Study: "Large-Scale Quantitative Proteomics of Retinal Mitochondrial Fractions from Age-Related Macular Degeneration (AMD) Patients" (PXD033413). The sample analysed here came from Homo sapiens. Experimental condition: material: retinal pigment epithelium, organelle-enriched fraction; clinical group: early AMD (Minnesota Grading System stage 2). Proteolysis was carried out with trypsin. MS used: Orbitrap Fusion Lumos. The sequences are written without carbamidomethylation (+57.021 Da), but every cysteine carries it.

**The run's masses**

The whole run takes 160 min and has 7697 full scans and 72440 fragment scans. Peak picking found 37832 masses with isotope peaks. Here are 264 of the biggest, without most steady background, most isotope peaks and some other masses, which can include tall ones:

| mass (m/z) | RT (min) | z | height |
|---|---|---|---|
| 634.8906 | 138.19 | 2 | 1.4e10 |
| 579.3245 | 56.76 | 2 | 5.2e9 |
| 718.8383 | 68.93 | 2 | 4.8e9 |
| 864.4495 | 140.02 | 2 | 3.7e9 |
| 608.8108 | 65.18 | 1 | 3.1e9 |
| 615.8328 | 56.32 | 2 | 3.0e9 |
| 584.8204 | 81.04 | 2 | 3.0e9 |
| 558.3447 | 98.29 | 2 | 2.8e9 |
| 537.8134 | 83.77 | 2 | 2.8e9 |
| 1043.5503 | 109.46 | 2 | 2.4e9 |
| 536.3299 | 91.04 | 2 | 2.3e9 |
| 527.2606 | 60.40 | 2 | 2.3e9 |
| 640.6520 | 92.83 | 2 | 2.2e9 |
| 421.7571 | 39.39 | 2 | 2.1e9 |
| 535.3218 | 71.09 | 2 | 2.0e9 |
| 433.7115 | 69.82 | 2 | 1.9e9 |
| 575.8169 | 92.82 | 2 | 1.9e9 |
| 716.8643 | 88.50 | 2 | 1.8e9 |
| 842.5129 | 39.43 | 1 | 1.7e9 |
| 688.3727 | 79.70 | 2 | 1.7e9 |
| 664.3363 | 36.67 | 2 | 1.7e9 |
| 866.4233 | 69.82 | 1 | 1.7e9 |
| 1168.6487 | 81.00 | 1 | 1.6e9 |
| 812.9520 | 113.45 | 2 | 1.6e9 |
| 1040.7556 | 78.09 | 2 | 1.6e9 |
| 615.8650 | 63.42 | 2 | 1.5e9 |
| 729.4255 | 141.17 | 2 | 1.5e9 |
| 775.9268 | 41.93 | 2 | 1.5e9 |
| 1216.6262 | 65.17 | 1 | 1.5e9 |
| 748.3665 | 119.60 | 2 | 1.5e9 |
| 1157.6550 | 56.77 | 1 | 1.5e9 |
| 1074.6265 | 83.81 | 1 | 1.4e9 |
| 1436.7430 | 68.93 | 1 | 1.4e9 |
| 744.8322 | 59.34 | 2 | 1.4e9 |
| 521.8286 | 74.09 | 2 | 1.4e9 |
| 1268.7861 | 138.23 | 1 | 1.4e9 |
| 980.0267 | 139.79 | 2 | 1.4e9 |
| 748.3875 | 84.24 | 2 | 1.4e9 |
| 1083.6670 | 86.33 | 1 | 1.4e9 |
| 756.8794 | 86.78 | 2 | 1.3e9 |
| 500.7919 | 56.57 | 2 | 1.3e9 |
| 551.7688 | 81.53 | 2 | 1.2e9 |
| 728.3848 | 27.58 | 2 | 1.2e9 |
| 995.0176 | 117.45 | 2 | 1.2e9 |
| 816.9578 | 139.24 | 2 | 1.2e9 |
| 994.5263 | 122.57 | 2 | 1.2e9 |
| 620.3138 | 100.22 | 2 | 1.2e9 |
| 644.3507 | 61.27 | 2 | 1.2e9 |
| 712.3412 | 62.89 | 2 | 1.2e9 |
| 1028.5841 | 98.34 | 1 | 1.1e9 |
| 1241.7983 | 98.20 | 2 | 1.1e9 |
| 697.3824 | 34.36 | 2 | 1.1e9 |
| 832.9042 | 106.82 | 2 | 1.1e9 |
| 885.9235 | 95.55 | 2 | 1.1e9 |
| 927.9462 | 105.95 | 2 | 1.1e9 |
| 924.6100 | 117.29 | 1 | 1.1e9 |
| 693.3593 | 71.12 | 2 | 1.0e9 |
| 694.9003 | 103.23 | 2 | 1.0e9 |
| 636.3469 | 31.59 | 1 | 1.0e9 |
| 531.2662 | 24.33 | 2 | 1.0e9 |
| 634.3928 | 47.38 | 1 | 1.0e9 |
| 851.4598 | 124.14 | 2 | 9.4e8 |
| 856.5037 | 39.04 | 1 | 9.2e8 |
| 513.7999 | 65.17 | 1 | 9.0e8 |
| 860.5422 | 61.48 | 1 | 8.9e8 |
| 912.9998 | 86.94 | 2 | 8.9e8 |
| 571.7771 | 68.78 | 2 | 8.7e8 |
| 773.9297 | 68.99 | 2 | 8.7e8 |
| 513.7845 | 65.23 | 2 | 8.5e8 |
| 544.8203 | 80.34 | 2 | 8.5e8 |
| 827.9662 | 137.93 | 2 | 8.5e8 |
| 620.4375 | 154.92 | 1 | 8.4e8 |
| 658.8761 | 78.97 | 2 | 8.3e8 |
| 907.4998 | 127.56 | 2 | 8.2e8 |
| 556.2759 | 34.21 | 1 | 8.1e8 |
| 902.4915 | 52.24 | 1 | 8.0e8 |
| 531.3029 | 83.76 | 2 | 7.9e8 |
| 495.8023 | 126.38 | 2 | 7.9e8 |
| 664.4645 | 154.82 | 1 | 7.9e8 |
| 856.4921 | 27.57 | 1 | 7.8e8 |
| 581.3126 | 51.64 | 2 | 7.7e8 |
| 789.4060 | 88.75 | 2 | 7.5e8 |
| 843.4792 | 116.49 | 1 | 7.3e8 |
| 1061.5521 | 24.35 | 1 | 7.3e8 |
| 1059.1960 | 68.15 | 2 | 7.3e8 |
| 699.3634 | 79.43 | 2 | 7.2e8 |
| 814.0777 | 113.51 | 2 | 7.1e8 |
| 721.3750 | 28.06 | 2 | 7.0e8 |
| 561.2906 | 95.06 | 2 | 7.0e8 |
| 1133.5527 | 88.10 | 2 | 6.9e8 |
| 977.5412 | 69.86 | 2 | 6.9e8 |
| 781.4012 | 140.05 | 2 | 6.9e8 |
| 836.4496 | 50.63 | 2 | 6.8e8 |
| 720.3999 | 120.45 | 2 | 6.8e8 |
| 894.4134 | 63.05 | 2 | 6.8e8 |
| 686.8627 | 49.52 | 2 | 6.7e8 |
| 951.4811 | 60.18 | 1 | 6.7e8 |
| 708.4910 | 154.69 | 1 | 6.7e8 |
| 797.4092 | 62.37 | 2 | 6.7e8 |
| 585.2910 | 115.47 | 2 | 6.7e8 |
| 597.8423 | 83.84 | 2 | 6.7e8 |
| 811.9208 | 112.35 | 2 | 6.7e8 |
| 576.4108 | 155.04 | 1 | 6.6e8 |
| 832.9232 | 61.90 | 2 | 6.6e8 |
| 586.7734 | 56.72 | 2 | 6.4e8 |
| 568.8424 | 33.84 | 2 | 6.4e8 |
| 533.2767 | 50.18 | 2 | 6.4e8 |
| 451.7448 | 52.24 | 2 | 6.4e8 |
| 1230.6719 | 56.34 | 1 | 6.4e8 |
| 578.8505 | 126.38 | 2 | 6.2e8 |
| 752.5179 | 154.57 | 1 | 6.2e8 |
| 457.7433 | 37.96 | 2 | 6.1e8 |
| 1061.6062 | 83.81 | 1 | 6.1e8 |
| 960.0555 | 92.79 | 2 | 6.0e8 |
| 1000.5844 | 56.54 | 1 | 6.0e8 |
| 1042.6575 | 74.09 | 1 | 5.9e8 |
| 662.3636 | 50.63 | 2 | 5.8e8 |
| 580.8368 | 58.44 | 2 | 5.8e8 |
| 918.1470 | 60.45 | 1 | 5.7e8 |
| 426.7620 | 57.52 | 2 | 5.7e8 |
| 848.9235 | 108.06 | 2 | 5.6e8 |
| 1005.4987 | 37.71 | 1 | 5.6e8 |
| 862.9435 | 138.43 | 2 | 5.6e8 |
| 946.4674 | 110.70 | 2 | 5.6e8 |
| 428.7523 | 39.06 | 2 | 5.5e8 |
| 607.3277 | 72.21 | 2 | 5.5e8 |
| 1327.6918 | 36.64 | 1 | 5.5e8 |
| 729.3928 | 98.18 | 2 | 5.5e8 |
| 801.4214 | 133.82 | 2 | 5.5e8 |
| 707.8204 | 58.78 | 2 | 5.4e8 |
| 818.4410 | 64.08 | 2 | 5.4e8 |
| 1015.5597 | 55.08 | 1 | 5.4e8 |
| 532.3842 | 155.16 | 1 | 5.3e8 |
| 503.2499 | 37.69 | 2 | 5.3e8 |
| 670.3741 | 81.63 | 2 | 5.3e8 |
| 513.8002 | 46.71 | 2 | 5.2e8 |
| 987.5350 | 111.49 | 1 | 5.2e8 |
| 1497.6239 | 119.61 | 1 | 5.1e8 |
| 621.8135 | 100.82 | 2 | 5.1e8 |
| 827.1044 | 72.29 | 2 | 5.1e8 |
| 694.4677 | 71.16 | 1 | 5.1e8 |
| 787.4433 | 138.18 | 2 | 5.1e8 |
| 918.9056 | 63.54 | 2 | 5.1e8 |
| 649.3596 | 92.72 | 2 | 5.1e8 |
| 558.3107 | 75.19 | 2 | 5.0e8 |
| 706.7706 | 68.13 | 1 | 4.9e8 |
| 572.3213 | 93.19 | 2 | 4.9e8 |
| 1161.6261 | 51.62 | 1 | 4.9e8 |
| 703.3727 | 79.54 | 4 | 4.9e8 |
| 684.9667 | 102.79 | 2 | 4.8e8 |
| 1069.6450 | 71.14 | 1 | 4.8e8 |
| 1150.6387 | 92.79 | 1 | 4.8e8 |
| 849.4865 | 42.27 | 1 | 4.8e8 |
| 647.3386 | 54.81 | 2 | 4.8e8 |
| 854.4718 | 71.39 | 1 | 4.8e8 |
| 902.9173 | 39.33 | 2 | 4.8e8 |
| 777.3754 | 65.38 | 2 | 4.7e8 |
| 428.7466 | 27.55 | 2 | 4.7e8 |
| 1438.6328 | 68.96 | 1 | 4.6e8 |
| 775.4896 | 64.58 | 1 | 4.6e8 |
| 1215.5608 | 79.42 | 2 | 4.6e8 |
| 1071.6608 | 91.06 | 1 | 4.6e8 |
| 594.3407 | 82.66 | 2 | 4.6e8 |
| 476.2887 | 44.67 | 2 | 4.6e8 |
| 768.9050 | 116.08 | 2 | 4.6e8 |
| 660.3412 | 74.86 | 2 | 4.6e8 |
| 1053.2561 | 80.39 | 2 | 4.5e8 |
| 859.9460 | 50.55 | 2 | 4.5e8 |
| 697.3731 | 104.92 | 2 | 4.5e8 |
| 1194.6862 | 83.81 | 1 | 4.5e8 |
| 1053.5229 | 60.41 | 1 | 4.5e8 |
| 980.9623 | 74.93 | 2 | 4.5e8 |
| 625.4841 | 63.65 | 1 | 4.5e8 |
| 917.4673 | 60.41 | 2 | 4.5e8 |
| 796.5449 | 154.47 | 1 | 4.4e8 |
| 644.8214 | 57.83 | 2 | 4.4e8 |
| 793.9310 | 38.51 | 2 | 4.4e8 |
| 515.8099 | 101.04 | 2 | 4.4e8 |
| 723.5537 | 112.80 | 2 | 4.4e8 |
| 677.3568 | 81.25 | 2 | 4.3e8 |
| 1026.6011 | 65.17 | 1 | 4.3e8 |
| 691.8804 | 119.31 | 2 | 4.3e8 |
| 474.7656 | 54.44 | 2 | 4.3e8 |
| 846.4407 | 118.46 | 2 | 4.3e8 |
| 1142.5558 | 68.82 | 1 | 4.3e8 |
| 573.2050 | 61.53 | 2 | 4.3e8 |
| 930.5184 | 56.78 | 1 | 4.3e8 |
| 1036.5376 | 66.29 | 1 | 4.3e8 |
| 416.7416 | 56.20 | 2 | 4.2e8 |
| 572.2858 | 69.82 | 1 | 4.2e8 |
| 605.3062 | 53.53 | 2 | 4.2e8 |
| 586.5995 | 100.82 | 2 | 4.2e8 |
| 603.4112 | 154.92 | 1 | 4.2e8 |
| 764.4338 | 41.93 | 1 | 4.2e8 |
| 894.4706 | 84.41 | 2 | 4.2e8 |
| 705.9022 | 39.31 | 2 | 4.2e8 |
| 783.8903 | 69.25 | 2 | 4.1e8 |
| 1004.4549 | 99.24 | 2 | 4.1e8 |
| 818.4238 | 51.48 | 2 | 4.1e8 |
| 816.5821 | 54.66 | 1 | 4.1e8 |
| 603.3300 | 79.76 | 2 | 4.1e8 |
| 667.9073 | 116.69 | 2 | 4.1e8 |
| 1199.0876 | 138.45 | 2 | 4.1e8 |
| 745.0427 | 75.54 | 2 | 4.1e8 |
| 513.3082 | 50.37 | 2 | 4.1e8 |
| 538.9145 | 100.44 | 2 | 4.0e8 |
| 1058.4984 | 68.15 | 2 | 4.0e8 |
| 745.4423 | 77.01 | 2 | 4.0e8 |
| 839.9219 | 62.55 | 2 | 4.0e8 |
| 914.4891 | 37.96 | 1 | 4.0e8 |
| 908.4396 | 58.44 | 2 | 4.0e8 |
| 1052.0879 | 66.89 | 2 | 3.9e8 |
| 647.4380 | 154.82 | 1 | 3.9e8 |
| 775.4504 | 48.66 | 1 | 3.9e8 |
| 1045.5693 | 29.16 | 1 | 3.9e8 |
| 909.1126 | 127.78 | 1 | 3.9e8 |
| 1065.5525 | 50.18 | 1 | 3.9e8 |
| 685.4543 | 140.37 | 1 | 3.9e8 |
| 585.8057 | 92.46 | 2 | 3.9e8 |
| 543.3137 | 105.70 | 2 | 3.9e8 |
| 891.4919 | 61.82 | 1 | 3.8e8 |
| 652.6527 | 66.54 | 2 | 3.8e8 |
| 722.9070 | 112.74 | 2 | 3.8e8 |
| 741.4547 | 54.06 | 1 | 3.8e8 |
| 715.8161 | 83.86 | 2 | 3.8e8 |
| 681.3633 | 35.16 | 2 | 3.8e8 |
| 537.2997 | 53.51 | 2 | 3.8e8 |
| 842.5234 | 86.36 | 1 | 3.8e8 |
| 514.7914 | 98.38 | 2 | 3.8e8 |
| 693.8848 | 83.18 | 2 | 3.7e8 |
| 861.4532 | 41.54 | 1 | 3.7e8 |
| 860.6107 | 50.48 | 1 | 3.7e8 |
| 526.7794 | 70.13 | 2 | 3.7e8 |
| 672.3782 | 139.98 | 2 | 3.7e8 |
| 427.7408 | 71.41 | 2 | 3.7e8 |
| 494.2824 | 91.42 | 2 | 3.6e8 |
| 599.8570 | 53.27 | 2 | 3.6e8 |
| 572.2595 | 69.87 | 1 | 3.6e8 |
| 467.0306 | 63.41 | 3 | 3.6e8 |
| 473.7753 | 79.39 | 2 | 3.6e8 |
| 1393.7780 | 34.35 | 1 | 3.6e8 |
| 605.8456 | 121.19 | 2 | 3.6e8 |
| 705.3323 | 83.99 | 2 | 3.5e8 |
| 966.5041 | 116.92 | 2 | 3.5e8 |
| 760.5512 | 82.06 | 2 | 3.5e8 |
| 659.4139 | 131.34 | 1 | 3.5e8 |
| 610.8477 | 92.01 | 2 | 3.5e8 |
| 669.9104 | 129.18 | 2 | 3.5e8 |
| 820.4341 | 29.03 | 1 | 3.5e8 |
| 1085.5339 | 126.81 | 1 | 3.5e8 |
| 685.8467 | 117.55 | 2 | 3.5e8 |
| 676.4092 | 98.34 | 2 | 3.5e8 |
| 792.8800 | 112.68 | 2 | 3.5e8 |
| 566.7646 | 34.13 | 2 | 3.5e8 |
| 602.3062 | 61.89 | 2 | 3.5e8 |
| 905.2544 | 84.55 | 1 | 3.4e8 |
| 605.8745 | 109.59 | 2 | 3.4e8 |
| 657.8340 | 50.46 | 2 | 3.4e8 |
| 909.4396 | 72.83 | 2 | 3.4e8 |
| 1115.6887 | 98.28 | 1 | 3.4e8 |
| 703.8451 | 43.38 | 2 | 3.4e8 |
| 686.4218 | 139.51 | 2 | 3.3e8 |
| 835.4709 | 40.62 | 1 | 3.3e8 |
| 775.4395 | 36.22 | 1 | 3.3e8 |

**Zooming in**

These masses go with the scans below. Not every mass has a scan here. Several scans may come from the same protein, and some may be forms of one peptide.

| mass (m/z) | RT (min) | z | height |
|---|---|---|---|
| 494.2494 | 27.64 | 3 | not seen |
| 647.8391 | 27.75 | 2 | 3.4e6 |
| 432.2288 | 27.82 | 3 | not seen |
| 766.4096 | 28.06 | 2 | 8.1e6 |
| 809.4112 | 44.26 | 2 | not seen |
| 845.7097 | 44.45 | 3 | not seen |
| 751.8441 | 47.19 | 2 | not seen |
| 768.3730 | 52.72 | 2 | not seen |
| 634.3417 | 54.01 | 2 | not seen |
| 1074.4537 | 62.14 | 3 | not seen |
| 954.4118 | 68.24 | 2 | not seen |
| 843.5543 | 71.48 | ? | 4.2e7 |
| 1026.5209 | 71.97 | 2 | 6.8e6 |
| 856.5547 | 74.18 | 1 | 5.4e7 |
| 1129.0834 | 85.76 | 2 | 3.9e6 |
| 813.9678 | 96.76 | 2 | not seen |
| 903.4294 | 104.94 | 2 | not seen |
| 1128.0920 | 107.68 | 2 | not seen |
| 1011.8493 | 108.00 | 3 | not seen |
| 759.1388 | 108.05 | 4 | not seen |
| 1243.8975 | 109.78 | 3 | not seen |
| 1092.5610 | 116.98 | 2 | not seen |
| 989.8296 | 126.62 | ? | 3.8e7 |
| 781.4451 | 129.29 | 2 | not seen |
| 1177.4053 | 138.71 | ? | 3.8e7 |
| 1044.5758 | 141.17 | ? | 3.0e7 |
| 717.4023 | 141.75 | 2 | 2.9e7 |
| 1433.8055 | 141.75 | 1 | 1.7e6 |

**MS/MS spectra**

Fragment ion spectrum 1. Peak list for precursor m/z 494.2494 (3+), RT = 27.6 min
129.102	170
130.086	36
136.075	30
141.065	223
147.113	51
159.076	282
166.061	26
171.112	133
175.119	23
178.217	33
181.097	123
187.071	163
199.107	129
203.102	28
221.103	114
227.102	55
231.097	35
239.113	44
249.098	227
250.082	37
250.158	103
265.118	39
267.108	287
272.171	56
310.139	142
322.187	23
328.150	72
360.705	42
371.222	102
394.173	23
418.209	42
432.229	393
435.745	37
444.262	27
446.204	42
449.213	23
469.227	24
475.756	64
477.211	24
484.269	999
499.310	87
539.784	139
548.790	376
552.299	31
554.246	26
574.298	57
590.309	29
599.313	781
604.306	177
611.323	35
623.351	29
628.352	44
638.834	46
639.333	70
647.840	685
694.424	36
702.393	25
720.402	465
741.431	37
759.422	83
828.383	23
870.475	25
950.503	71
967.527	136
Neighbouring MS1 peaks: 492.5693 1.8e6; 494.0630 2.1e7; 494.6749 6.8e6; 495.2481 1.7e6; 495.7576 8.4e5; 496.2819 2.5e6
Candidate: GEPTEPEIEARPR
Confidence: very high
Other candidates: none
Peak annotations:
  175.12 y1+ +R
  272.17 y2+ +P
  499.31 y4+ +AR
  250.16 y4++
  628.35 y5+ +E
  741.43 y6+ +I
  371.22 y6++
  870.48 y7+ +E
  435.75 y7++
  967.53 y8+ +P
  484.27 y8++
  548.79 y9++ +E
  599.31 y10++ +T
  647.84 y11++ +P
  432.23 y11+++
  187.07 b2+ +GE
  611.32 y5-NH3+
  950.50 y8-NH3+
  475.76 y8-NH3++
  539.78 y9-H2O++
  590.31 y10-H2O++
  638.83 y11-H2O++
  159.08 a2+
  171.11 int PT-CO
  181.10 int PT-H2O
  199.11 int PT
  203.10 int TE-CO
  227.10 int EP
  231.10 int TE
  310.14 int EPT-H2O
  328.15 int EPT
  469.23 int EPEI
  554.25 int PTEPE
  639.33 y11-H2O++ iso1

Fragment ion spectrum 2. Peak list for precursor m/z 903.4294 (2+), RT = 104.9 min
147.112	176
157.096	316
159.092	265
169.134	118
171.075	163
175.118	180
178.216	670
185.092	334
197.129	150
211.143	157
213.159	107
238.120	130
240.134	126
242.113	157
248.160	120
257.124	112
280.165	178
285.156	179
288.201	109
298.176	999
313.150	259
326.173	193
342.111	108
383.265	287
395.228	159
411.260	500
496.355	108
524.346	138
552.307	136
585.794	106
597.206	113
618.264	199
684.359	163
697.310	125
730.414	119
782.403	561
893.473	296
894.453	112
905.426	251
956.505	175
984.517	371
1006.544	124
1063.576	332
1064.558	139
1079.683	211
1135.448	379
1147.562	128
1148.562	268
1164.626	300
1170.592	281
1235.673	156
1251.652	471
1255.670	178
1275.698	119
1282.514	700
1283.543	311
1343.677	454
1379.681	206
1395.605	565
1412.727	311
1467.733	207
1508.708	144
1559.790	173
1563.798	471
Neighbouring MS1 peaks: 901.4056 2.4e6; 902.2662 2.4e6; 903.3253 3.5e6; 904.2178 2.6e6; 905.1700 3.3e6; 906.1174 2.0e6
Candidate: SPLIIFSD[Dehydrated]CDMNNAVK
Confidence: very low
Other candidates: SPLIIFSDCD[Dehydrated]MNNAVK, very low
The peaks do not settle the modification site.
Peak annotations (top candidate):
  147.11 y1+ +K
  1135.45 y10+
  1282.51 y11+ +F
  1395.61 y12+ +I
  185.09 b2+ +SP
  298.18 b3+ +L
  411.26 b4+ +I
  524.35 b5+ +I
  280.17 b3-H2O+
  157.10 a2+
  383.27 a4+
  285.16 int NAV

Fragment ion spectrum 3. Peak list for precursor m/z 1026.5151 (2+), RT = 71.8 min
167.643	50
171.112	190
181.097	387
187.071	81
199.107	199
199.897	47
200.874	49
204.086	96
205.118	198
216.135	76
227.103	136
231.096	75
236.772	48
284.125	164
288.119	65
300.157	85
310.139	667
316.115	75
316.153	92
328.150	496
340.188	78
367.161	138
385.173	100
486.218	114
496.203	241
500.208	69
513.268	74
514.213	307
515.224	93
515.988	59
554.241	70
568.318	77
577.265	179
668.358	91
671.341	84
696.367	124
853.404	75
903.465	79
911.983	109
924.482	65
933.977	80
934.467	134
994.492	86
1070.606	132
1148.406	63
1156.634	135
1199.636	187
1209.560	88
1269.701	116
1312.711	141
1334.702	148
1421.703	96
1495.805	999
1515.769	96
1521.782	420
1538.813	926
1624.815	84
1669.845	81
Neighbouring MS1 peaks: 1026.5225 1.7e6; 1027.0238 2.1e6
Against scan 1, this peptide measures about 571.29 Da heavier. The peaks in common include that scan's b2+. Shifted by that mass: that scan's y4+ to 1070.61 (y10+ here), y5+ to 1199.64 (y11+ here), y6+ to 1312.71 (y12+ here), y8+ to 1538.81 (y14+ here).
Candidate: GEPTEPEIEARPR[Deamidated]LAAESV
Confidence: high
Other candidates: none
Peak annotations:
  205.12 y2+ +SV
  1070.61 y10+
  1199.64 y11+ +E
  1312.71 y12+ +I
  1538.81 y14+ +PE
  187.07 b2+ +GE
  284.13 b3+ +P
  385.17 b4+ +T
  514.21 b5+ +E
  853.40 b8+ +PEI
  1209.56 b11+ +EAR
  316.15 y3-H2O+
  1521.78 y14-NH3+
  924.48 y17-H2O++
  367.16 b4-H2O+
  496.20 b5-H2O+
  486.22 a5+
  288.12 int AES
  310.14 int EPT-H2O
  328.15 int EPT
  340.19 int PEI
  554.24 int PTEPE
  696.37 int PEIEAR

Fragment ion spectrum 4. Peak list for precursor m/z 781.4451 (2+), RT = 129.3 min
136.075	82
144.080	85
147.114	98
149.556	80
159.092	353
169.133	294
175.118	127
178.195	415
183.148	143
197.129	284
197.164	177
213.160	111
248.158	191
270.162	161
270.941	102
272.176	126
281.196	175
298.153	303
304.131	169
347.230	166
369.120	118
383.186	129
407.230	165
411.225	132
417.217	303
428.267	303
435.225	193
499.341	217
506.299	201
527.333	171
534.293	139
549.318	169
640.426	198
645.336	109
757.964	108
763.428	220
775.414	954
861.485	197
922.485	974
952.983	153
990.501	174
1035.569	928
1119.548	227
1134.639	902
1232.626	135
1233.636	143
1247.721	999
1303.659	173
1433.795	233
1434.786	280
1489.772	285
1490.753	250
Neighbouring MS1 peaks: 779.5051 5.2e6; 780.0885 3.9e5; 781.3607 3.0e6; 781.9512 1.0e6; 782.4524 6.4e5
Candidate: KWIVLFPEGGFLR
Confidence: very high
Other candidates: none
Peak annotations:
  175.12 y1+ +R
  549.32 y5+
  775.41 y7+ +PE
  922.49 y8+ +F
  1035.57 y9+ +L
  1134.64 y10+ +V
  1247.72 y11+ +I
  1433.80 y12+ +W
  428.27 b3+ +KWI
  527.33 b4+ +V
  640.43 b5+ +L
  298.15 b2-NH3+
  499.34 a4+
  213.16 int IV
  159.09 imm W
  1434.79 y12+ iso1

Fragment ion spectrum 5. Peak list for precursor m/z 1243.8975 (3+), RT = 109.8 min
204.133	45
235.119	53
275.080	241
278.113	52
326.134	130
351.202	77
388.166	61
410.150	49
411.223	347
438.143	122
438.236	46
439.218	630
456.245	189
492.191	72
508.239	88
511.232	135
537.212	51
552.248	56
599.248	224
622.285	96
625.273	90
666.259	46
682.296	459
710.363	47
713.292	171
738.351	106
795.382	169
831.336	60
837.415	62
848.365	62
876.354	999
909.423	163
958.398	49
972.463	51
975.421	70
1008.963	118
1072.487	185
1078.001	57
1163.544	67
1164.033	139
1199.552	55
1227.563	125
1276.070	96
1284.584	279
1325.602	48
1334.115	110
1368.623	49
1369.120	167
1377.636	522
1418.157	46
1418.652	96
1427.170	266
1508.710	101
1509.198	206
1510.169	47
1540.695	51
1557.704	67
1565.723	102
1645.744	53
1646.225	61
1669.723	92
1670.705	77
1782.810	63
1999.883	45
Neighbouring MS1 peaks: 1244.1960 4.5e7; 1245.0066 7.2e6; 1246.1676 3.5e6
Candidate: unknown

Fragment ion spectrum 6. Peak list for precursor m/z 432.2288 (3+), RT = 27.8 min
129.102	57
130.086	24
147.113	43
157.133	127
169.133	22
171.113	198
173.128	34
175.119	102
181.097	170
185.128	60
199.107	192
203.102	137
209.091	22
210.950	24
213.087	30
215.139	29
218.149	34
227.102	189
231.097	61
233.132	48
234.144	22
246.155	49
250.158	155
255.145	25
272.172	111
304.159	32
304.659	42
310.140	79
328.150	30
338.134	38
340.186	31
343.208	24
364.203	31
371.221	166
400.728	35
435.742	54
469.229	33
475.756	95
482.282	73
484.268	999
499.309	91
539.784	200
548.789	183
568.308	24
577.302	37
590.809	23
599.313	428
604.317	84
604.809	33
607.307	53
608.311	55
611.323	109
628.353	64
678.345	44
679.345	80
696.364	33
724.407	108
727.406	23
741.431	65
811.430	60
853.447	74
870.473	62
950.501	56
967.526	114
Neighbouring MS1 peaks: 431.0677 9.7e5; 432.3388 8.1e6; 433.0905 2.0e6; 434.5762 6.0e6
Against scan 1, the neutral mass is about 186.06 Da lighter. The peaks in common include scan 1's y6+, y6++, y7+, y7++, y8+, y8++, y9++ and y10++.
Candidate: PTEPEIEARPR
Confidence: very high
Other candidates: none
Peak annotations:
  175.12 y1+ +R
  272.17 y2+ +P
  499.31 y4+ +AR
  250.16 y4++
  628.35 y5+ +E
  741.43 y6+ +I
  371.22 y6++
  870.47 y7+ +E
  435.74 y7++
  967.53 y8+ +P
  484.27 y8++
  548.79 y9++ +E
  599.31 y10++ +T
  199.11 b2+ +PT
  328.15 b3+ +E
  255.15 y2-NH3+
  482.28 y4-NH3+
  611.32 y5-NH3+
  724.41 y6-NH3+
  853.45 y7-NH3+
  950.50 y8-NH3+
  475.76 y8-NH3++
  539.78 y9-H2O++
  181.10 b2-H2O+
  310.14 b3-H2O+
  171.11 a2+
  203.10 int TE-CO
  209.09 int EP-H2O
  213.09 int TE-H2O
  227.10 int EP
  231.10 int TE
  340.19 int PEI
  469.23 int EPEI
  696.36 int PEIEAR

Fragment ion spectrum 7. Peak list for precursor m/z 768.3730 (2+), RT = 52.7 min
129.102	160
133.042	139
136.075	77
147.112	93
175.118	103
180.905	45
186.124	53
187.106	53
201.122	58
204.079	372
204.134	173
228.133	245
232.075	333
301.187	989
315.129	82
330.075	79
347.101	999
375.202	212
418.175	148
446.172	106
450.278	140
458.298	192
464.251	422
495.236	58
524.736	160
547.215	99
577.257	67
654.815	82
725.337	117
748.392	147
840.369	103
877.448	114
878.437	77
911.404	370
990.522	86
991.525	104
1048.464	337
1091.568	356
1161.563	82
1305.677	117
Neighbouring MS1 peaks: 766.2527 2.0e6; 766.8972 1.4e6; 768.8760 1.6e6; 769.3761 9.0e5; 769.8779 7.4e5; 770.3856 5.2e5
Candidate: INFLHADCDKFR
Confidence: very high
Other candidates: none
Peak annotations:
  175.12 y1+ +R
  450.28 y3+ +KF
  725.34 y5+ +CD
  840.37 y6+ +D
  911.40 y7+ +A
  1048.46 y8+ +H
  524.74 y8++
  1161.56 y9+ +L
  654.82 y10++ +F
  228.13 b2+ +IN
  375.20 b3+ +F
  347.10 int ADC
  133.04 imm C(cam)

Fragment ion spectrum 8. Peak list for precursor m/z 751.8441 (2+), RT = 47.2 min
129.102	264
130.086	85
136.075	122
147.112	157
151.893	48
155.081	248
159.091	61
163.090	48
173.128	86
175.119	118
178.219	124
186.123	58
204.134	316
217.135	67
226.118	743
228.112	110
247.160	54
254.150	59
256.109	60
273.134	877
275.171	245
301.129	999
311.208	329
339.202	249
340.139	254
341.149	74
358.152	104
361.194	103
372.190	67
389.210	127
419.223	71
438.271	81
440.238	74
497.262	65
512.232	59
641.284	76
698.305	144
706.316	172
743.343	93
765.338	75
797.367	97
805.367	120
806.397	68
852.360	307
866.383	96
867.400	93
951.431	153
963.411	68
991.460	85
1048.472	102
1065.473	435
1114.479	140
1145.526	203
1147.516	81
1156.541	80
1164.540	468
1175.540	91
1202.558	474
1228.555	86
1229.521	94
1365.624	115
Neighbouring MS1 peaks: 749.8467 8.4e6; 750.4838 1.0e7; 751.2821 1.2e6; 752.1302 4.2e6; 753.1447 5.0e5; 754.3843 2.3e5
Candidate: HYGPGWVS[Formyl]MANAGK
Confidence: high
Other candidates: none
Peak annotations:
  147.11 y1+ +K
  204.13 y2+ +G
  275.17 y3+ +A
  389.21 y4+ +N
  706.32 y7+ +S[Formyl]MA
  991.46 y9+ +WV
  1048.47 y10+ +G
  1145.53 y11+ +P
  1202.56 y12+ +G
  1365.62 y13+ +Y
  301.13 b2+ +HY
  358.15 b3+ +G
  512.23 b5+ +PG
  698.31 b6+ +W
  797.37 b7+ +V
  1114.48 b10+ +S[Formyl]MA
  129.10 y1-H2O+
  130.09 y1-NH3+
  186.12 y2-H2O+
  372.19 y4-NH3+
  340.14 b3-H2O+
  641.28 b12-H2O++
  273.13 a2+
  743.34 precursor-NH3++
  155.08 int GP
  136.08 imm Y
  159.09 imm W

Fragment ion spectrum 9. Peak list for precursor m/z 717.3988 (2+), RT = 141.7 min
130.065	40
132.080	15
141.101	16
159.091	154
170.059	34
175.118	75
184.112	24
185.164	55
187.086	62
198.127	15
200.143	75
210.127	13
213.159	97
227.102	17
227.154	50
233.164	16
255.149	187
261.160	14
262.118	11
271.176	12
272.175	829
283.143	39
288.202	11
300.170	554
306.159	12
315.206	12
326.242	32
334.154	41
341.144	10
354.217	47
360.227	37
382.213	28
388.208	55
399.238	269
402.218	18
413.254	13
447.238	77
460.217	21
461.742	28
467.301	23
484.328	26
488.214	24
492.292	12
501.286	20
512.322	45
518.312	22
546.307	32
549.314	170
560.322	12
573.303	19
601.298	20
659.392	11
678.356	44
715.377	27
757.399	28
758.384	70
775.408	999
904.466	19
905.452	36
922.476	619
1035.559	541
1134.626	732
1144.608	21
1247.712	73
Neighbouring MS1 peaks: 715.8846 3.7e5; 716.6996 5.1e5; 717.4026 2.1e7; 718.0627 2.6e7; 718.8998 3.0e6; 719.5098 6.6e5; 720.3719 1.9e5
Compared with scan 4, the neutral mass is about 128.09 Da lighter. The peaks in common include scan 4's y1+, y5+, y7+, y8+, y9+, y10+ and y11+. Shifted by that mass: scan 4's b3+ to 300.17 (b2+ here), b4+ to 399.24 (b3+ here), b5+ to 512.32 (b4+ here).
Candidate: WIVLFPEGGFLR
Confidence: very high
Other candidates: none
Peak annotations:
  175.12 y1+ +R
  288.20 y2+ +L
  492.29 y4+ +GF
  549.31 y5+ +G
  678.36 y6+ +E
  775.41 y7+ +P
  388.21 y7++
  922.48 y8+ +F
  461.74 y8++
  1035.56 y9+ +L
  1134.63 y10+ +V
  1247.71 y11+ +I
  300.17 b2+ +WI
  399.24 b3+ +V
  512.32 b4+ +L
  659.39 b5+ +F
  271.18 y2-NH3+
  757.40 y7-H2O+
  758.38 y7-NH3+
  904.47 y8-H2O+
  905.45 y8-NH3+
  272.18 a2+
  484.33 a4+
  185.16 int IV-CO
  213.16 int IV
  227.10 int PE
  233.16 int LF-CO
  261.16 int LF
  262.12 int GGF
  326.24 int IVL
  341.14 int PEGG
  360.23 int VLF
  488.21 int PEGGF
  601.30 int PEGGFL
  159.09 imm W

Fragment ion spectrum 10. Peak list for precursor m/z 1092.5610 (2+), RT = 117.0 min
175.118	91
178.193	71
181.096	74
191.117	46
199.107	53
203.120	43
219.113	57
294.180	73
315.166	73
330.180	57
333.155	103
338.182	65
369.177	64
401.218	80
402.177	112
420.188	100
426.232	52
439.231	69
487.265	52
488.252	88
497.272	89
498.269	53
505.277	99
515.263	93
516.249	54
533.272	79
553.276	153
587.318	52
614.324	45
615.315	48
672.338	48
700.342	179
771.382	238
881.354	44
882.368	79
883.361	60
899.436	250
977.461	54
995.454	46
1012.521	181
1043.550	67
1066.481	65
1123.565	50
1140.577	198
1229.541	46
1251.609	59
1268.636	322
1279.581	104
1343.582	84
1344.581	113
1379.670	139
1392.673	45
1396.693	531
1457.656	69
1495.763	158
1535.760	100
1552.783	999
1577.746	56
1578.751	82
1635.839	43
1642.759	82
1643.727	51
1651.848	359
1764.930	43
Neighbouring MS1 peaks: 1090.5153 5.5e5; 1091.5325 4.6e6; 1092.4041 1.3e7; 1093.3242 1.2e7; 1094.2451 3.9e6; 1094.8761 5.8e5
Candidate: FANSLVGVQQQLQAFNTYR
Confidence: very high
Other candidates: none
Peak annotations:
  175.12 y1+ +R
  338.18 y2+ +Y
  439.23 y3+ +T
  553.28 y4+ +N
  700.34 y5+ +F
  771.38 y6+ +A
  899.44 y7+ +Q
  1012.52 y8+ +L
  1140.58 y9+ +Q
  1268.64 y10+ +Q
  1396.69 y11+ +Q
  1495.76 y12+ +V
  1552.78 y13+ +G
  1651.85 y14+ +V
  1764.93 y15+ +L
  219.11 b2+ +FA
  333.16 b3+ +N
  420.19 b4+ +S
  533.27 b5+ +L
  1251.61 y10-NH3+
  1379.67 y11-NH3+
  1535.76 y13-NH3+
  402.18 b4-H2O+
  515.26 b5-H2O+
  516.25 b5-NH3+
  614.32 b6-H2O+
  615.32 b6-NH3+
  672.34 b7-NH3+
  191.12 a2+
  505.28 a5+
  315.17 int NSL
  498.27 int QQQL

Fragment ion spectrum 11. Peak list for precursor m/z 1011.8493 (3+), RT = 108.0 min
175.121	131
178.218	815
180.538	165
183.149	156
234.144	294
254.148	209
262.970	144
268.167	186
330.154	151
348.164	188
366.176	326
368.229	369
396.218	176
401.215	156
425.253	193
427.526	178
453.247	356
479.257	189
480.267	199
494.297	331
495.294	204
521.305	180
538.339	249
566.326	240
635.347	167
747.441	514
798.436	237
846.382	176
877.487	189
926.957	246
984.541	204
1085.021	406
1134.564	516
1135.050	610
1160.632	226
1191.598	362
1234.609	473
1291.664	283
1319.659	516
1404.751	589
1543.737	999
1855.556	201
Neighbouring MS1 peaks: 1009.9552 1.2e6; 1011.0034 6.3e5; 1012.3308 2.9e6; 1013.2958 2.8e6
Candidate: AGGPLGLSIVGGSDHSSHPFGVQEPGVFISK
Confidence: high
Other candidates: none
Peak annotations:
  234.14 y2+ +SK
  494.30 y4+ +FI
  747.44 y7+ +PGV
  1160.63 y11+
  1404.75 y13+ +PF
  926.96 y17++
  1085.02 y21++
  1134.56 y22++ +V
  1234.61 y24++ +SI
  1319.66 y26++ +GL
  396.22 b5+
  453.25 b6+ +G
  566.33 b7+ +L
  635.35 b8-H2O+
  1135.05 b24-H2O++
  368.23 a5+
  425.25 a6+
  254.15 int PGV
  268.17 int GPL
  401.22 int PFGV

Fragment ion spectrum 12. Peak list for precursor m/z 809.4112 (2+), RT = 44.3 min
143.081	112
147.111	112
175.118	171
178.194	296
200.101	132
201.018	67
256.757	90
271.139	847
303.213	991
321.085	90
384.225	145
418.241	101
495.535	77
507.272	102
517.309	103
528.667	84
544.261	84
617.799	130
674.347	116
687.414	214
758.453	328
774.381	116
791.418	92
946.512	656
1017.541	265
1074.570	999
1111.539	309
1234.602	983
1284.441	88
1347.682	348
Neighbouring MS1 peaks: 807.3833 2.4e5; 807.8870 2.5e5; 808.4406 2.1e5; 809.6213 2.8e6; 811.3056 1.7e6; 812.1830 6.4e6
Candidate: AQALCAALTVNQAMR
Confidence: high
Other candidates: none
Peak annotations:
  175.12 y1+ +R
  1074.57 y10+
  1234.60 y11+ +C
  617.80 y11++
  1347.68 y12+ +L
  674.35 y12++
  200.10 b2+ +AQ
  271.14 b3+ +A
  384.23 b4+ +L
  143.08 int AA

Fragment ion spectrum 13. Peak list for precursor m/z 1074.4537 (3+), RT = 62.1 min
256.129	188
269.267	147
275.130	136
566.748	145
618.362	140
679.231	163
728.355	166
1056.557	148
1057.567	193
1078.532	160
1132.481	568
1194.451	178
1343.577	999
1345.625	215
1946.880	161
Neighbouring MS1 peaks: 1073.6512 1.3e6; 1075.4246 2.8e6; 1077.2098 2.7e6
Candidate: none found

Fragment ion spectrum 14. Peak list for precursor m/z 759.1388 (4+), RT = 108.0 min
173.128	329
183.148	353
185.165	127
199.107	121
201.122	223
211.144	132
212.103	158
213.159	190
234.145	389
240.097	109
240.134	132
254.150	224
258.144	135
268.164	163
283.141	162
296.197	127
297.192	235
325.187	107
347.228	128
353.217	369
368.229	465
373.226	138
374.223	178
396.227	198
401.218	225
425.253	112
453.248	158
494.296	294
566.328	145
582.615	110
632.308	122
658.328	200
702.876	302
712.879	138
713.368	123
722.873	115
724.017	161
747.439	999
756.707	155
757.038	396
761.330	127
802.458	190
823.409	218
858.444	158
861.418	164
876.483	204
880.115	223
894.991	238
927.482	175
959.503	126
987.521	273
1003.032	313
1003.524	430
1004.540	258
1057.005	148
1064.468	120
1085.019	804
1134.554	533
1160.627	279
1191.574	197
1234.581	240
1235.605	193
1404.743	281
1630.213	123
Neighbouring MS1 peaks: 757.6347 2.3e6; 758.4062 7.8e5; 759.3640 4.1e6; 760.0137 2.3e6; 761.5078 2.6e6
Same neutral mass as scan 11, in a different charge state and at about the same time. The peaks in common include scan 11's b7+, y2+, y4+, y7+, y11+, y13+, y21++ and y22++.
Candidate: AGGPLGLSIVGGSDHSSHPFGVQEPGVFISK
Confidence: very high
Other candidates: none
Peak annotations:
  234.15 y2+ +SK
  347.23 y3+ +I
  494.30 y4+ +F
  297.19 y5++ +V
  747.44 y7+ +PG
  374.22 y7++
  876.48 y8+ +E
  1004.54 y9+ +Q
  1160.63 y11+ +GV
  1404.74 y13+ +PF
  702.88 y13++
  858.44 y16++ +SSH
  1085.02 y21++
  1134.55 y22++ +V
  756.71 y22+++
  823.41 y24+++ +SI
  880.12 y26+++ +GL
  283.14 b4+
  396.23 b5+ +L
  453.25 b6+ +G
  566.33 b7+ +L
  987.52 y9-NH3+
  368.23 a5+
  425.25 a6+
  173.13 int LS-CO
  183.15 int PL-CO
  185.17 int IV-CO
  201.12 int LS
  211.14 int PL
  212.10 int GGP
  213.16 int IV
  240.13 int GLS-H2O
  254.15 int PGV
  258.14 int GLS
  268.16 int GPL
  325.19 int GGPL
  401.22 int PFGV
  757.04 y22+++ iso1

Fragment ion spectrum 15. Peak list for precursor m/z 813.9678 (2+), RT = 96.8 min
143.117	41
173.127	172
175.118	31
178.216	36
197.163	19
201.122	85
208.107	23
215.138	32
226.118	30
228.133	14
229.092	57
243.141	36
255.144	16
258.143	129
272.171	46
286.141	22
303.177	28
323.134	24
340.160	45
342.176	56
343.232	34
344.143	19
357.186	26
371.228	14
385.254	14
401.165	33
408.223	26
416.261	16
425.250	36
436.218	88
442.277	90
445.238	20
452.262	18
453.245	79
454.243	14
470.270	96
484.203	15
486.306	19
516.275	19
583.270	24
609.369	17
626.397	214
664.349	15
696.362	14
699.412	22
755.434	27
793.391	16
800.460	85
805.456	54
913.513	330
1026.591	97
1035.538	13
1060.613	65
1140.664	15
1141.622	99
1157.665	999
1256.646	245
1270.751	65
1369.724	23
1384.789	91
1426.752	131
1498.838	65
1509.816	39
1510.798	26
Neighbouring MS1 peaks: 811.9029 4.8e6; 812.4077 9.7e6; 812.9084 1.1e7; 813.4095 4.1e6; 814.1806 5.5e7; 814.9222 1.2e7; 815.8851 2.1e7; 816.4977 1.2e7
Candidate: KNNLPFLTNVTLPR
Confidence: very high
Other candidates: none
Peak annotations:
  175.12 y1+ +R
  272.17 y2+ +P
  385.25 y3+ +L
  486.31 y4+ +T
  699.41 y6+ +NV
  800.46 y7+ +T
  1060.61 y9+ +FL
  1157.67 y10+ +P
  1270.75 y11+ +L
  1384.79 y12+ +N
  1498.84 y13+ +N
  243.14 b2+ +KN
  357.19 b3+ +N
  470.27 b4+ +L
  1141.62 b10+
  255.14 y2-NH3+
  226.12 b2-NH3+
  340.16 b3-NH3+
  452.26 b4-H2O+
  453.25 b4-NH3+
  442.28 a4+
  805.46 precursor-NH3++
  215.14 int LT
  228.13 int NL
  229.09 int NN
  342.18 int NNL
Probably co-isolated: TVGIDDLTGEPLIQR, charge 2, m/z 813.94; its peaks: b2+ 201.12, b3+ 258.14, y2+ 303.18, b4+ 371.23, y3+ 416.26, y5+ 626.40, y6+ 755.43, y9+ 1026.59, y11+ 1256.65, y12+ 1369.72, y13+ 1426.75

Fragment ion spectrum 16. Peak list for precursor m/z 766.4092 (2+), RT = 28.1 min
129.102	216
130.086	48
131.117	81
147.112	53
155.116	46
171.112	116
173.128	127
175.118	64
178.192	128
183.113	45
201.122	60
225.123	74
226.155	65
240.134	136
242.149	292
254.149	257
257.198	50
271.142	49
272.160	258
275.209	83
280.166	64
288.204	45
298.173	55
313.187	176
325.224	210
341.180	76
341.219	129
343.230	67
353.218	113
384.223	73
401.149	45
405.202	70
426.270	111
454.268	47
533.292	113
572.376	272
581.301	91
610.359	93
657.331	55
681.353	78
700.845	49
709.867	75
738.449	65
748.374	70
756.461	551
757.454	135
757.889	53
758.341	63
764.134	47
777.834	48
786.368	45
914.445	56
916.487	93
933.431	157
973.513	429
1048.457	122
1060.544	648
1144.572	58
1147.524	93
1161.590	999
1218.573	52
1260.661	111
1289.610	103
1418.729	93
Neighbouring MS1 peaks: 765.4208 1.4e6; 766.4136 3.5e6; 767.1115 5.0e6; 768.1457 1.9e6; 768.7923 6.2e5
Candidate: IGTVTSGCPSPSLKK
Confidence: very high
Other candidates: none
Peak annotations:
  147.11 y1+ +K
  275.21 y2+ +K
  572.38 y5+ +PSL
  756.46 y7+ +PS
  916.49 y8+ +C
  973.51 y9+ +G
  1060.54 y10+ +S
  1161.59 y11+ +T
  581.30 y11++
  1260.66 y12+ +V
  681.35 y13++ +T
  1418.73 y14+ +G
  709.87 y14++
  171.11 b2+ +IG
  272.16 b3+ +T
  129.10 y1-H2O+
  130.09 y1-NH3+
  257.20 y2-H2O+
  738.45 y7-H2O+
  1144.57 y11-NH3+
  254.15 b3-H2O+
  353.22 b4-H2O+
  454.27 b5-H2O+
  758.34 b8-H2O+
  757.89 precursor-NH3++
  173.13 int TV-CO
  183.11 int TV-H2O
  201.12 int TV
  426.27 int PSLK
  610.36 int PSPSLK
Probably co-isolated: LQAAVDGPMDKKEE, charge 2, m/z 765.87; its peaks: b2+ 242.15, b3+ 313.19, b4+ 384.22, y4+ 533.29, y8+ 933.43, y9+ 1048.46, y10+ 1147.52, y11+ 1218.57, y12+ 1289.61

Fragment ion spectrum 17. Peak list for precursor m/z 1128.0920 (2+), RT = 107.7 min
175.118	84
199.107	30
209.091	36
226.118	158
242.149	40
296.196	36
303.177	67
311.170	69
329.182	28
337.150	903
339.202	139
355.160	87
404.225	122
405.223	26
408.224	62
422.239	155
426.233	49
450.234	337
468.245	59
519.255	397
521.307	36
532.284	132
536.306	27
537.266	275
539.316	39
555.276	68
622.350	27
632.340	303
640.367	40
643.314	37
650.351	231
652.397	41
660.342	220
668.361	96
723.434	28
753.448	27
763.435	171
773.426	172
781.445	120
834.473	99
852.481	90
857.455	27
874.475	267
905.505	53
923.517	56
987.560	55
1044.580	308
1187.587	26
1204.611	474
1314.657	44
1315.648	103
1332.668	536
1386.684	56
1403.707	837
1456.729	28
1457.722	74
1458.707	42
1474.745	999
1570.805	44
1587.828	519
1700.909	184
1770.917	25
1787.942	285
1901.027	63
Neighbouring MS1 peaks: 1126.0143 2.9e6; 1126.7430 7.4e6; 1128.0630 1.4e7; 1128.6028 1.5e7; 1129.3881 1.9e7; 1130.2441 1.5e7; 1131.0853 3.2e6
Candidate: EPQLSLLAAQCGLTLQQTQR
Confidence: very high
Other candidates: none
Peak annotations:
  175.12 y1+ +R
  303.18 y2+ +Q
  404.23 y3+ +T
  532.28 y4+ +Q
  660.34 y5+ +Q
  773.43 y6+ +L
  874.48 y7+ +T
  987.56 y8+ +L
  1044.58 y9+ +G
  1204.61 y10+ +C
  1332.67 y11+ +Q
  1403.71 y12+ +A
  1474.75 y13+ +A
  1587.83 y14+ +L
  1700.91 y15+ +L
  1787.94 y16+ +S
  1901.03 y17+ +L
  355.16 b3+ +EPQ
  468.25 b4+ +L
  555.28 b5+ +S
  668.36 b6+ +L
  781.45 b7+ +L
  852.48 b8+ +A
  923.52 b9+ +A
  643.31 y5-NH3+
  857.46 y7-NH3+
  1187.59 y10-NH3+
  1314.66 y11-H2O+
  1315.65 y11-NH3+
  1386.68 y12-NH3+
  1456.73 y13-H2O+
  1457.72 y13-NH3+
  1570.81 y14-NH3+
  1770.92 y16-NH3+
  209.09 b2-H2O+
  337.15 b3-H2O+
  450.23 b4-H2O+
  537.27 b5-H2O+
  650.35 b6-H2O+
  763.44 b7-H2O+
  834.47 b8-H2O+
  905.51 b9-H2O+
  199.11 a2+
  640.37 a6+
  753.45 a7+
  226.12 int PQ
  242.15 int QL
  311.17 int QLS-H2O
  329.18 int QLS
  339.20 int PQL
  426.23 int PQLS
  539.32 int PQLSL

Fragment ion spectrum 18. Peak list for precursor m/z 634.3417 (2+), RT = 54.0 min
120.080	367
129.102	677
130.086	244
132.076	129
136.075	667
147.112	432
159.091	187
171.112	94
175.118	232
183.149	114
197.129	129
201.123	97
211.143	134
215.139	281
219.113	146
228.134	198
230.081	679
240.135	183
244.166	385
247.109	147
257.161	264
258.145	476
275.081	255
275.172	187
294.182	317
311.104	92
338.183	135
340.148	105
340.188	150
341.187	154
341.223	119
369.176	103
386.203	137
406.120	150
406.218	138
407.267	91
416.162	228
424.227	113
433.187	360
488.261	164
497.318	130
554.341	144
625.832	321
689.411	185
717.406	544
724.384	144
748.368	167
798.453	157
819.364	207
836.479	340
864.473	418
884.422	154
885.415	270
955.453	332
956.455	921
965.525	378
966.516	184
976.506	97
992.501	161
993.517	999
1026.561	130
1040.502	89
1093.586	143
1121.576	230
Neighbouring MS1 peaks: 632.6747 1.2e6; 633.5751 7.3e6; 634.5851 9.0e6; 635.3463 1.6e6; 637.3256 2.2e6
Candidate: RNIIGYFEQK
Confidence: very high
Other candidates: none
Peak annotations:
  147.11 y1+ +K
  275.17 y2+ +Q
  497.32 b4+
  554.34 b5+ +G
  717.41 b6+ +Y
  864.47 b7+ +F
  993.52 b8+ +E
  1121.58 b9+ +Q
  129.10 y1-H2O+
  130.09 y1-NH3+
  257.16 y2-H2O+
  258.15 y2-NH3+
  386.20 y3-H2O+
  424.23 b7-NH3++
  488.26 b8-H2O++
  689.41 a6+
  836.48 a7+
  965.53 a8+
  1093.59 a9+
  625.83 precursor-NH3++
  120.08 imm F
  136.08 imm Y

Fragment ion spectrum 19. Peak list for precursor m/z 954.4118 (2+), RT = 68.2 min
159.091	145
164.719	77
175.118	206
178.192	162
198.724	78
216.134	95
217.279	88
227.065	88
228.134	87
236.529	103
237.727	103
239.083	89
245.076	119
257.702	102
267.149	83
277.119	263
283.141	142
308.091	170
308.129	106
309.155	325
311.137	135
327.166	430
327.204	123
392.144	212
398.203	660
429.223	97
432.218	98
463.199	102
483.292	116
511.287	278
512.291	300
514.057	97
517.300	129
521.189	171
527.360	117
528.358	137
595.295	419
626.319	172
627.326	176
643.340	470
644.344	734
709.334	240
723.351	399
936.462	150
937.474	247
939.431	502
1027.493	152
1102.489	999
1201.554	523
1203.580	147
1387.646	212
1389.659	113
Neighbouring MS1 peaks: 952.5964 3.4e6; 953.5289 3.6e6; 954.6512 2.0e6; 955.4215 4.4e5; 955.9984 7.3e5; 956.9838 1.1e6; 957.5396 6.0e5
Candidate: EDFEWVYTDQPHADR
Confidence: very high
Other candidates: none
Peak annotations:
  175.12 y1+ +R
  595.30 y5+
  723.35 y6+ +Q
  939.43 y8+ +TD
  1102.49 y9+ +Y
  1201.55 y10+ +V
  1387.65 y11+ +W
  245.08 b2+ +ED
  392.14 b3+ +F
  521.19 b4+ +E
  227.07 b2-H2O+
  463.20 int FEW
  159.09 imm W

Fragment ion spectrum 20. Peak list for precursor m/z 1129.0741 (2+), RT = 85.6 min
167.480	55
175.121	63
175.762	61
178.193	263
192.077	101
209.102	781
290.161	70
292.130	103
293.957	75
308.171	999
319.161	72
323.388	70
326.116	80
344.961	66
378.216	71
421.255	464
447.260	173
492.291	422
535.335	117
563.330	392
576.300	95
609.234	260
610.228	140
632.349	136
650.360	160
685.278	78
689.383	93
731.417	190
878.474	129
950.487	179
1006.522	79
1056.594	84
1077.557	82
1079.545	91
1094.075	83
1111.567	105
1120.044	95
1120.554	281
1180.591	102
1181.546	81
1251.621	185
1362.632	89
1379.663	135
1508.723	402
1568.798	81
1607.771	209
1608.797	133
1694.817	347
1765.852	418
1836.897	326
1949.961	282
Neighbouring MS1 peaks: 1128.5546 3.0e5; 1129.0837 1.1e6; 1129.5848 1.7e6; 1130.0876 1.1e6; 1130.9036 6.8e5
Candidate: AHVLAASVEQATENFLEKGDK
Confidence: very high
Other candidates: none
Peak annotations:
  319.16 y3+ +GDK
  447.26 y4+ +K
  576.30 y5+ +E
  689.38 y6+ +L
  950.49 y8+ +NF
  1079.55 y9+ +E
  1180.59 y10+ +T
  1251.62 y11+ +A
  1379.66 y12+ +Q
  1508.72 y13+ +E
  1607.77 y14+ +V
  1694.82 y15+ +S
  1765.85 y16+ +A
  1836.90 y17+ +A
  1949.96 y18+ +L
  209.10 b2+ +AH
  308.17 b3+ +V
  421.26 b4+ +L
  492.29 b5+ +A
  563.33 b6+ +A
  650.36 b7+ +S
  878.47 b9+ +VE
  1006.52 b10+ +Q
  1077.56 b11+ +A
  1568.80 b15+
  1362.63 y12-NH3+
  290.16 b3-H2O+
  632.35 b7-H2O+
  731.42 b8-H2O+
  535.34 a6+
  1120.55 precursor-NH3++

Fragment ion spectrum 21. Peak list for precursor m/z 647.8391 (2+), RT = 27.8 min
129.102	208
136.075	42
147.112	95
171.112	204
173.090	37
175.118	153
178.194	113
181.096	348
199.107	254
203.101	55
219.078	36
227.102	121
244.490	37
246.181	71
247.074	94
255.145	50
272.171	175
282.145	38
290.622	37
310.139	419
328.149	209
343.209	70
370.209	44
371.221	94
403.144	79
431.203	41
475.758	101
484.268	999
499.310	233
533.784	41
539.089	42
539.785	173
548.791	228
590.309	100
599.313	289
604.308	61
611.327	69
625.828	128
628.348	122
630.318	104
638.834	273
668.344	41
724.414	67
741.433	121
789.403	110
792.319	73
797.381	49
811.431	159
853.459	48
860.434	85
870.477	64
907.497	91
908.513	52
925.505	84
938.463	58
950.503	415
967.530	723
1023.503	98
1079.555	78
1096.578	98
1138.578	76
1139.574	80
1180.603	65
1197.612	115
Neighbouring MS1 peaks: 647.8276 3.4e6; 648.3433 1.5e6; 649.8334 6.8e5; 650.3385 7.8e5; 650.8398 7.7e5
The same neutral mass as scan 6, in a different charge state and at about the same time. Shared peaks include that scan's y5+, y6+, y6++, y7+, y8+, y8++, y9++ and y10++.
Candidate: PTEPEIEARPR
Confidence: very high
Other candidates: none
Peak annotations:
  175.12 y1+ +R
  272.17 y2+ +P
  499.31 y4+ +AR
  628.35 y5+ +E
  741.43 y6+ +I
  371.22 y6++
  870.48 y7+ +E
  967.53 y8+ +P
  484.27 y8++
  1096.58 y9+ +E
  548.79 y9++
  1197.61 y10+ +T
  599.31 y10++
  199.11 b2+ +PT
  328.15 b3+ +E
  1023.50 b9+
  255.15 y2-NH3+
  611.33 y5-NH3+
  724.41 y6-NH3+
  853.46 y7-NH3+
  950.50 y8-NH3+
  475.76 y8-NH3++
  1079.56 y9-NH3+
  539.79 y9-H2O++
  1180.60 y10-NH3+
  590.31 y10-H2O++
  181.10 b2-H2O+
  310.14 b3-H2O+
  171.11 a2+
  638.83 precursor-H2O++
  227.10 int EP

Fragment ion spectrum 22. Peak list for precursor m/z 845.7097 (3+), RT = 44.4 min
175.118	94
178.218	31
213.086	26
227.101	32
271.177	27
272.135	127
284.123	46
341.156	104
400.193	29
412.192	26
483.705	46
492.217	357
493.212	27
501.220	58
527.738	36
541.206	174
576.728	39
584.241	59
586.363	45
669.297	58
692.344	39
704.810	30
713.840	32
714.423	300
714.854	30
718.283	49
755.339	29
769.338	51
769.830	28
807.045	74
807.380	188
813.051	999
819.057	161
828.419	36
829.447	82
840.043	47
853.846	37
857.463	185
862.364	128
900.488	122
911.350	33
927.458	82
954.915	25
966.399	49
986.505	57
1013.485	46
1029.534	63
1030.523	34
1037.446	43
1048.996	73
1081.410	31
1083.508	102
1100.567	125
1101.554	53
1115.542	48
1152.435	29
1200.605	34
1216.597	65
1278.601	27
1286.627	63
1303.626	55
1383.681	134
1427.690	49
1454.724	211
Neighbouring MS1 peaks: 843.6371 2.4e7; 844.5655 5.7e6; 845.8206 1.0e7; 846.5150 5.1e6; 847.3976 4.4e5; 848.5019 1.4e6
Candidate: RDS[Phospho]AGDRAGDAPGEAEADGAGLQLR
Confidence: very high
Other candidates: none
Peak annotations:
  175.12 y1+ +R
  586.36 y5+
  714.42 y7+ +GA
  829.45 y8+ +D
  900.49 y9+ +A
  1029.53 y10+ +E
  1100.57 y11+ +A
  1286.63 y13+ +GE
  1383.68 y14+ +P
  692.34 y14++
  1454.72 y15+ +A
  927.46 y19++
  1013.49 y21++ +GD
  1049.00 y22++ +A
  755.34 y23+++ +S[Phospho]
  272.14 b2+ +RD
  1081.41 b10+
  541.21 b10++
  1152.44 b11+ +A
  576.73 b11++
  718.28 b14++ +PGE
  853.85 b17++ +AEA
  911.35 b18++ +D
  271.18 y2-NH3+
  1083.51 y23-H3PO4++
  341.16 b3-H3PO4+
  412.19 b4-H3PO4+
  584.24 b6-H3PO4+
  492.22 b10-H3PO4++
  527.74 b11-H3PO4++
  669.30 b14-H3PO4++
  704.81 b15-H3PO4++
  769.34 b16-H3PO4++
  862.36 b18-H3PO4++
  954.92 b21-H3PO4++
  813.05 precursor-H3PO4+++
  840.04 precursor-NH3+++
  284.12 int DAP
  400.19 int AGDR

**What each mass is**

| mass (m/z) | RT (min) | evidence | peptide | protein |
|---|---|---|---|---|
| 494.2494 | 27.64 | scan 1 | GEPTEPEIEARPR | SLC16A8 |
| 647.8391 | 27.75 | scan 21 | PTEPEIEARPR | SLC16A8 |
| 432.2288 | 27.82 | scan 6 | PTEPEIEARPR | SLC16A8 |
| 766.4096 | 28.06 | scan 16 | IGTVTSGCPSPSLKK | AMT |
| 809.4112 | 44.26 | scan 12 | AQALCAALTVNQAMR | LRRC74B |
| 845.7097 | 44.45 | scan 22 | RDS[Phospho]AGDRAGDAPGEAEADGAGLQLR | SLC16A8 |
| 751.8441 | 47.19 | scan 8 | HYGPGWVS[Formyl]MANAGK | PPIB |
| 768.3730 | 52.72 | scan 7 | INFLHADCDKFR | ERP44 |
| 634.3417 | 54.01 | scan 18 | RNIIGYFEQK | ERP44 |
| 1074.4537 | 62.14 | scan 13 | no label | - |
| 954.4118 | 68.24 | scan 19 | EDFEWVYTDQPHADR | DEGS1 |
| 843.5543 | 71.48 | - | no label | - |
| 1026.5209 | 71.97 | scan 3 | GEPTEPEIEARPR[Deamidated]LAAESV | SLC16A8 |
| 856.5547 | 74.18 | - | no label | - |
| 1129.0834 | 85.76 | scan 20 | AHVLAASVEQATENFLEKGDK | CTNNA1 |
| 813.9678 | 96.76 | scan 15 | KNNLPFLTNVTLPR | LPGAT1 |
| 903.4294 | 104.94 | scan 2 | SPLIIFSD[Dehydrated]CDMNNAVK (only a guess) | ALDH9A1, if the peptide is right |
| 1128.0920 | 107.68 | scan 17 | EPQLSLLAAQCGLTLQQTQR | CERS4 |
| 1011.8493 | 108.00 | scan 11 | AGGPLGLSIVGGSDHSSHPFGVQEPGVFISK | SCRIB |
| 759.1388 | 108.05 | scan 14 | AGGPLGLSIVGGSDHSSHPFGVQEPGVFISK | SCRIB |
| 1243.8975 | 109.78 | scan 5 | no label | - |
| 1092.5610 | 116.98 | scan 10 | FANSLVGVQQQLQAFNTYR | SPTBN1 |
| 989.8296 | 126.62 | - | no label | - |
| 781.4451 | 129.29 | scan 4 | KWIVLFPEGGFLR | LPGAT1 |
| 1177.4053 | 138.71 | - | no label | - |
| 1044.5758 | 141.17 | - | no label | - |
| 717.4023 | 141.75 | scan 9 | WIVLFPEGGFLR | LPGAT1 |
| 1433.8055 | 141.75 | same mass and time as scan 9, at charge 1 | WIVLFPEGGFLR | LPGAT1 |

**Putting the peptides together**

- Scans 1, 3, 6, 21 and 22: 4 peptides of Monocarboxylate transporter 3 (SLC16A8, O95907). These scans cover residues 206-230 and 486-504 of its 504 residues.
- Scans 4, 9 and 15: 3 peptides of Acyl-CoA:lysophosphatidylglycerol acyltransferase 1 (LPGAT1, Q92604). These scans cover residues 177-189 and 201-214 of its 370 residues.
- Scans 7 and 18: 2 peptides of Endoplasmic reticulum resident protein 44 (ERP44, Q9BS26). These scans cover residues 161-170 and 294-305 of its 406 residues.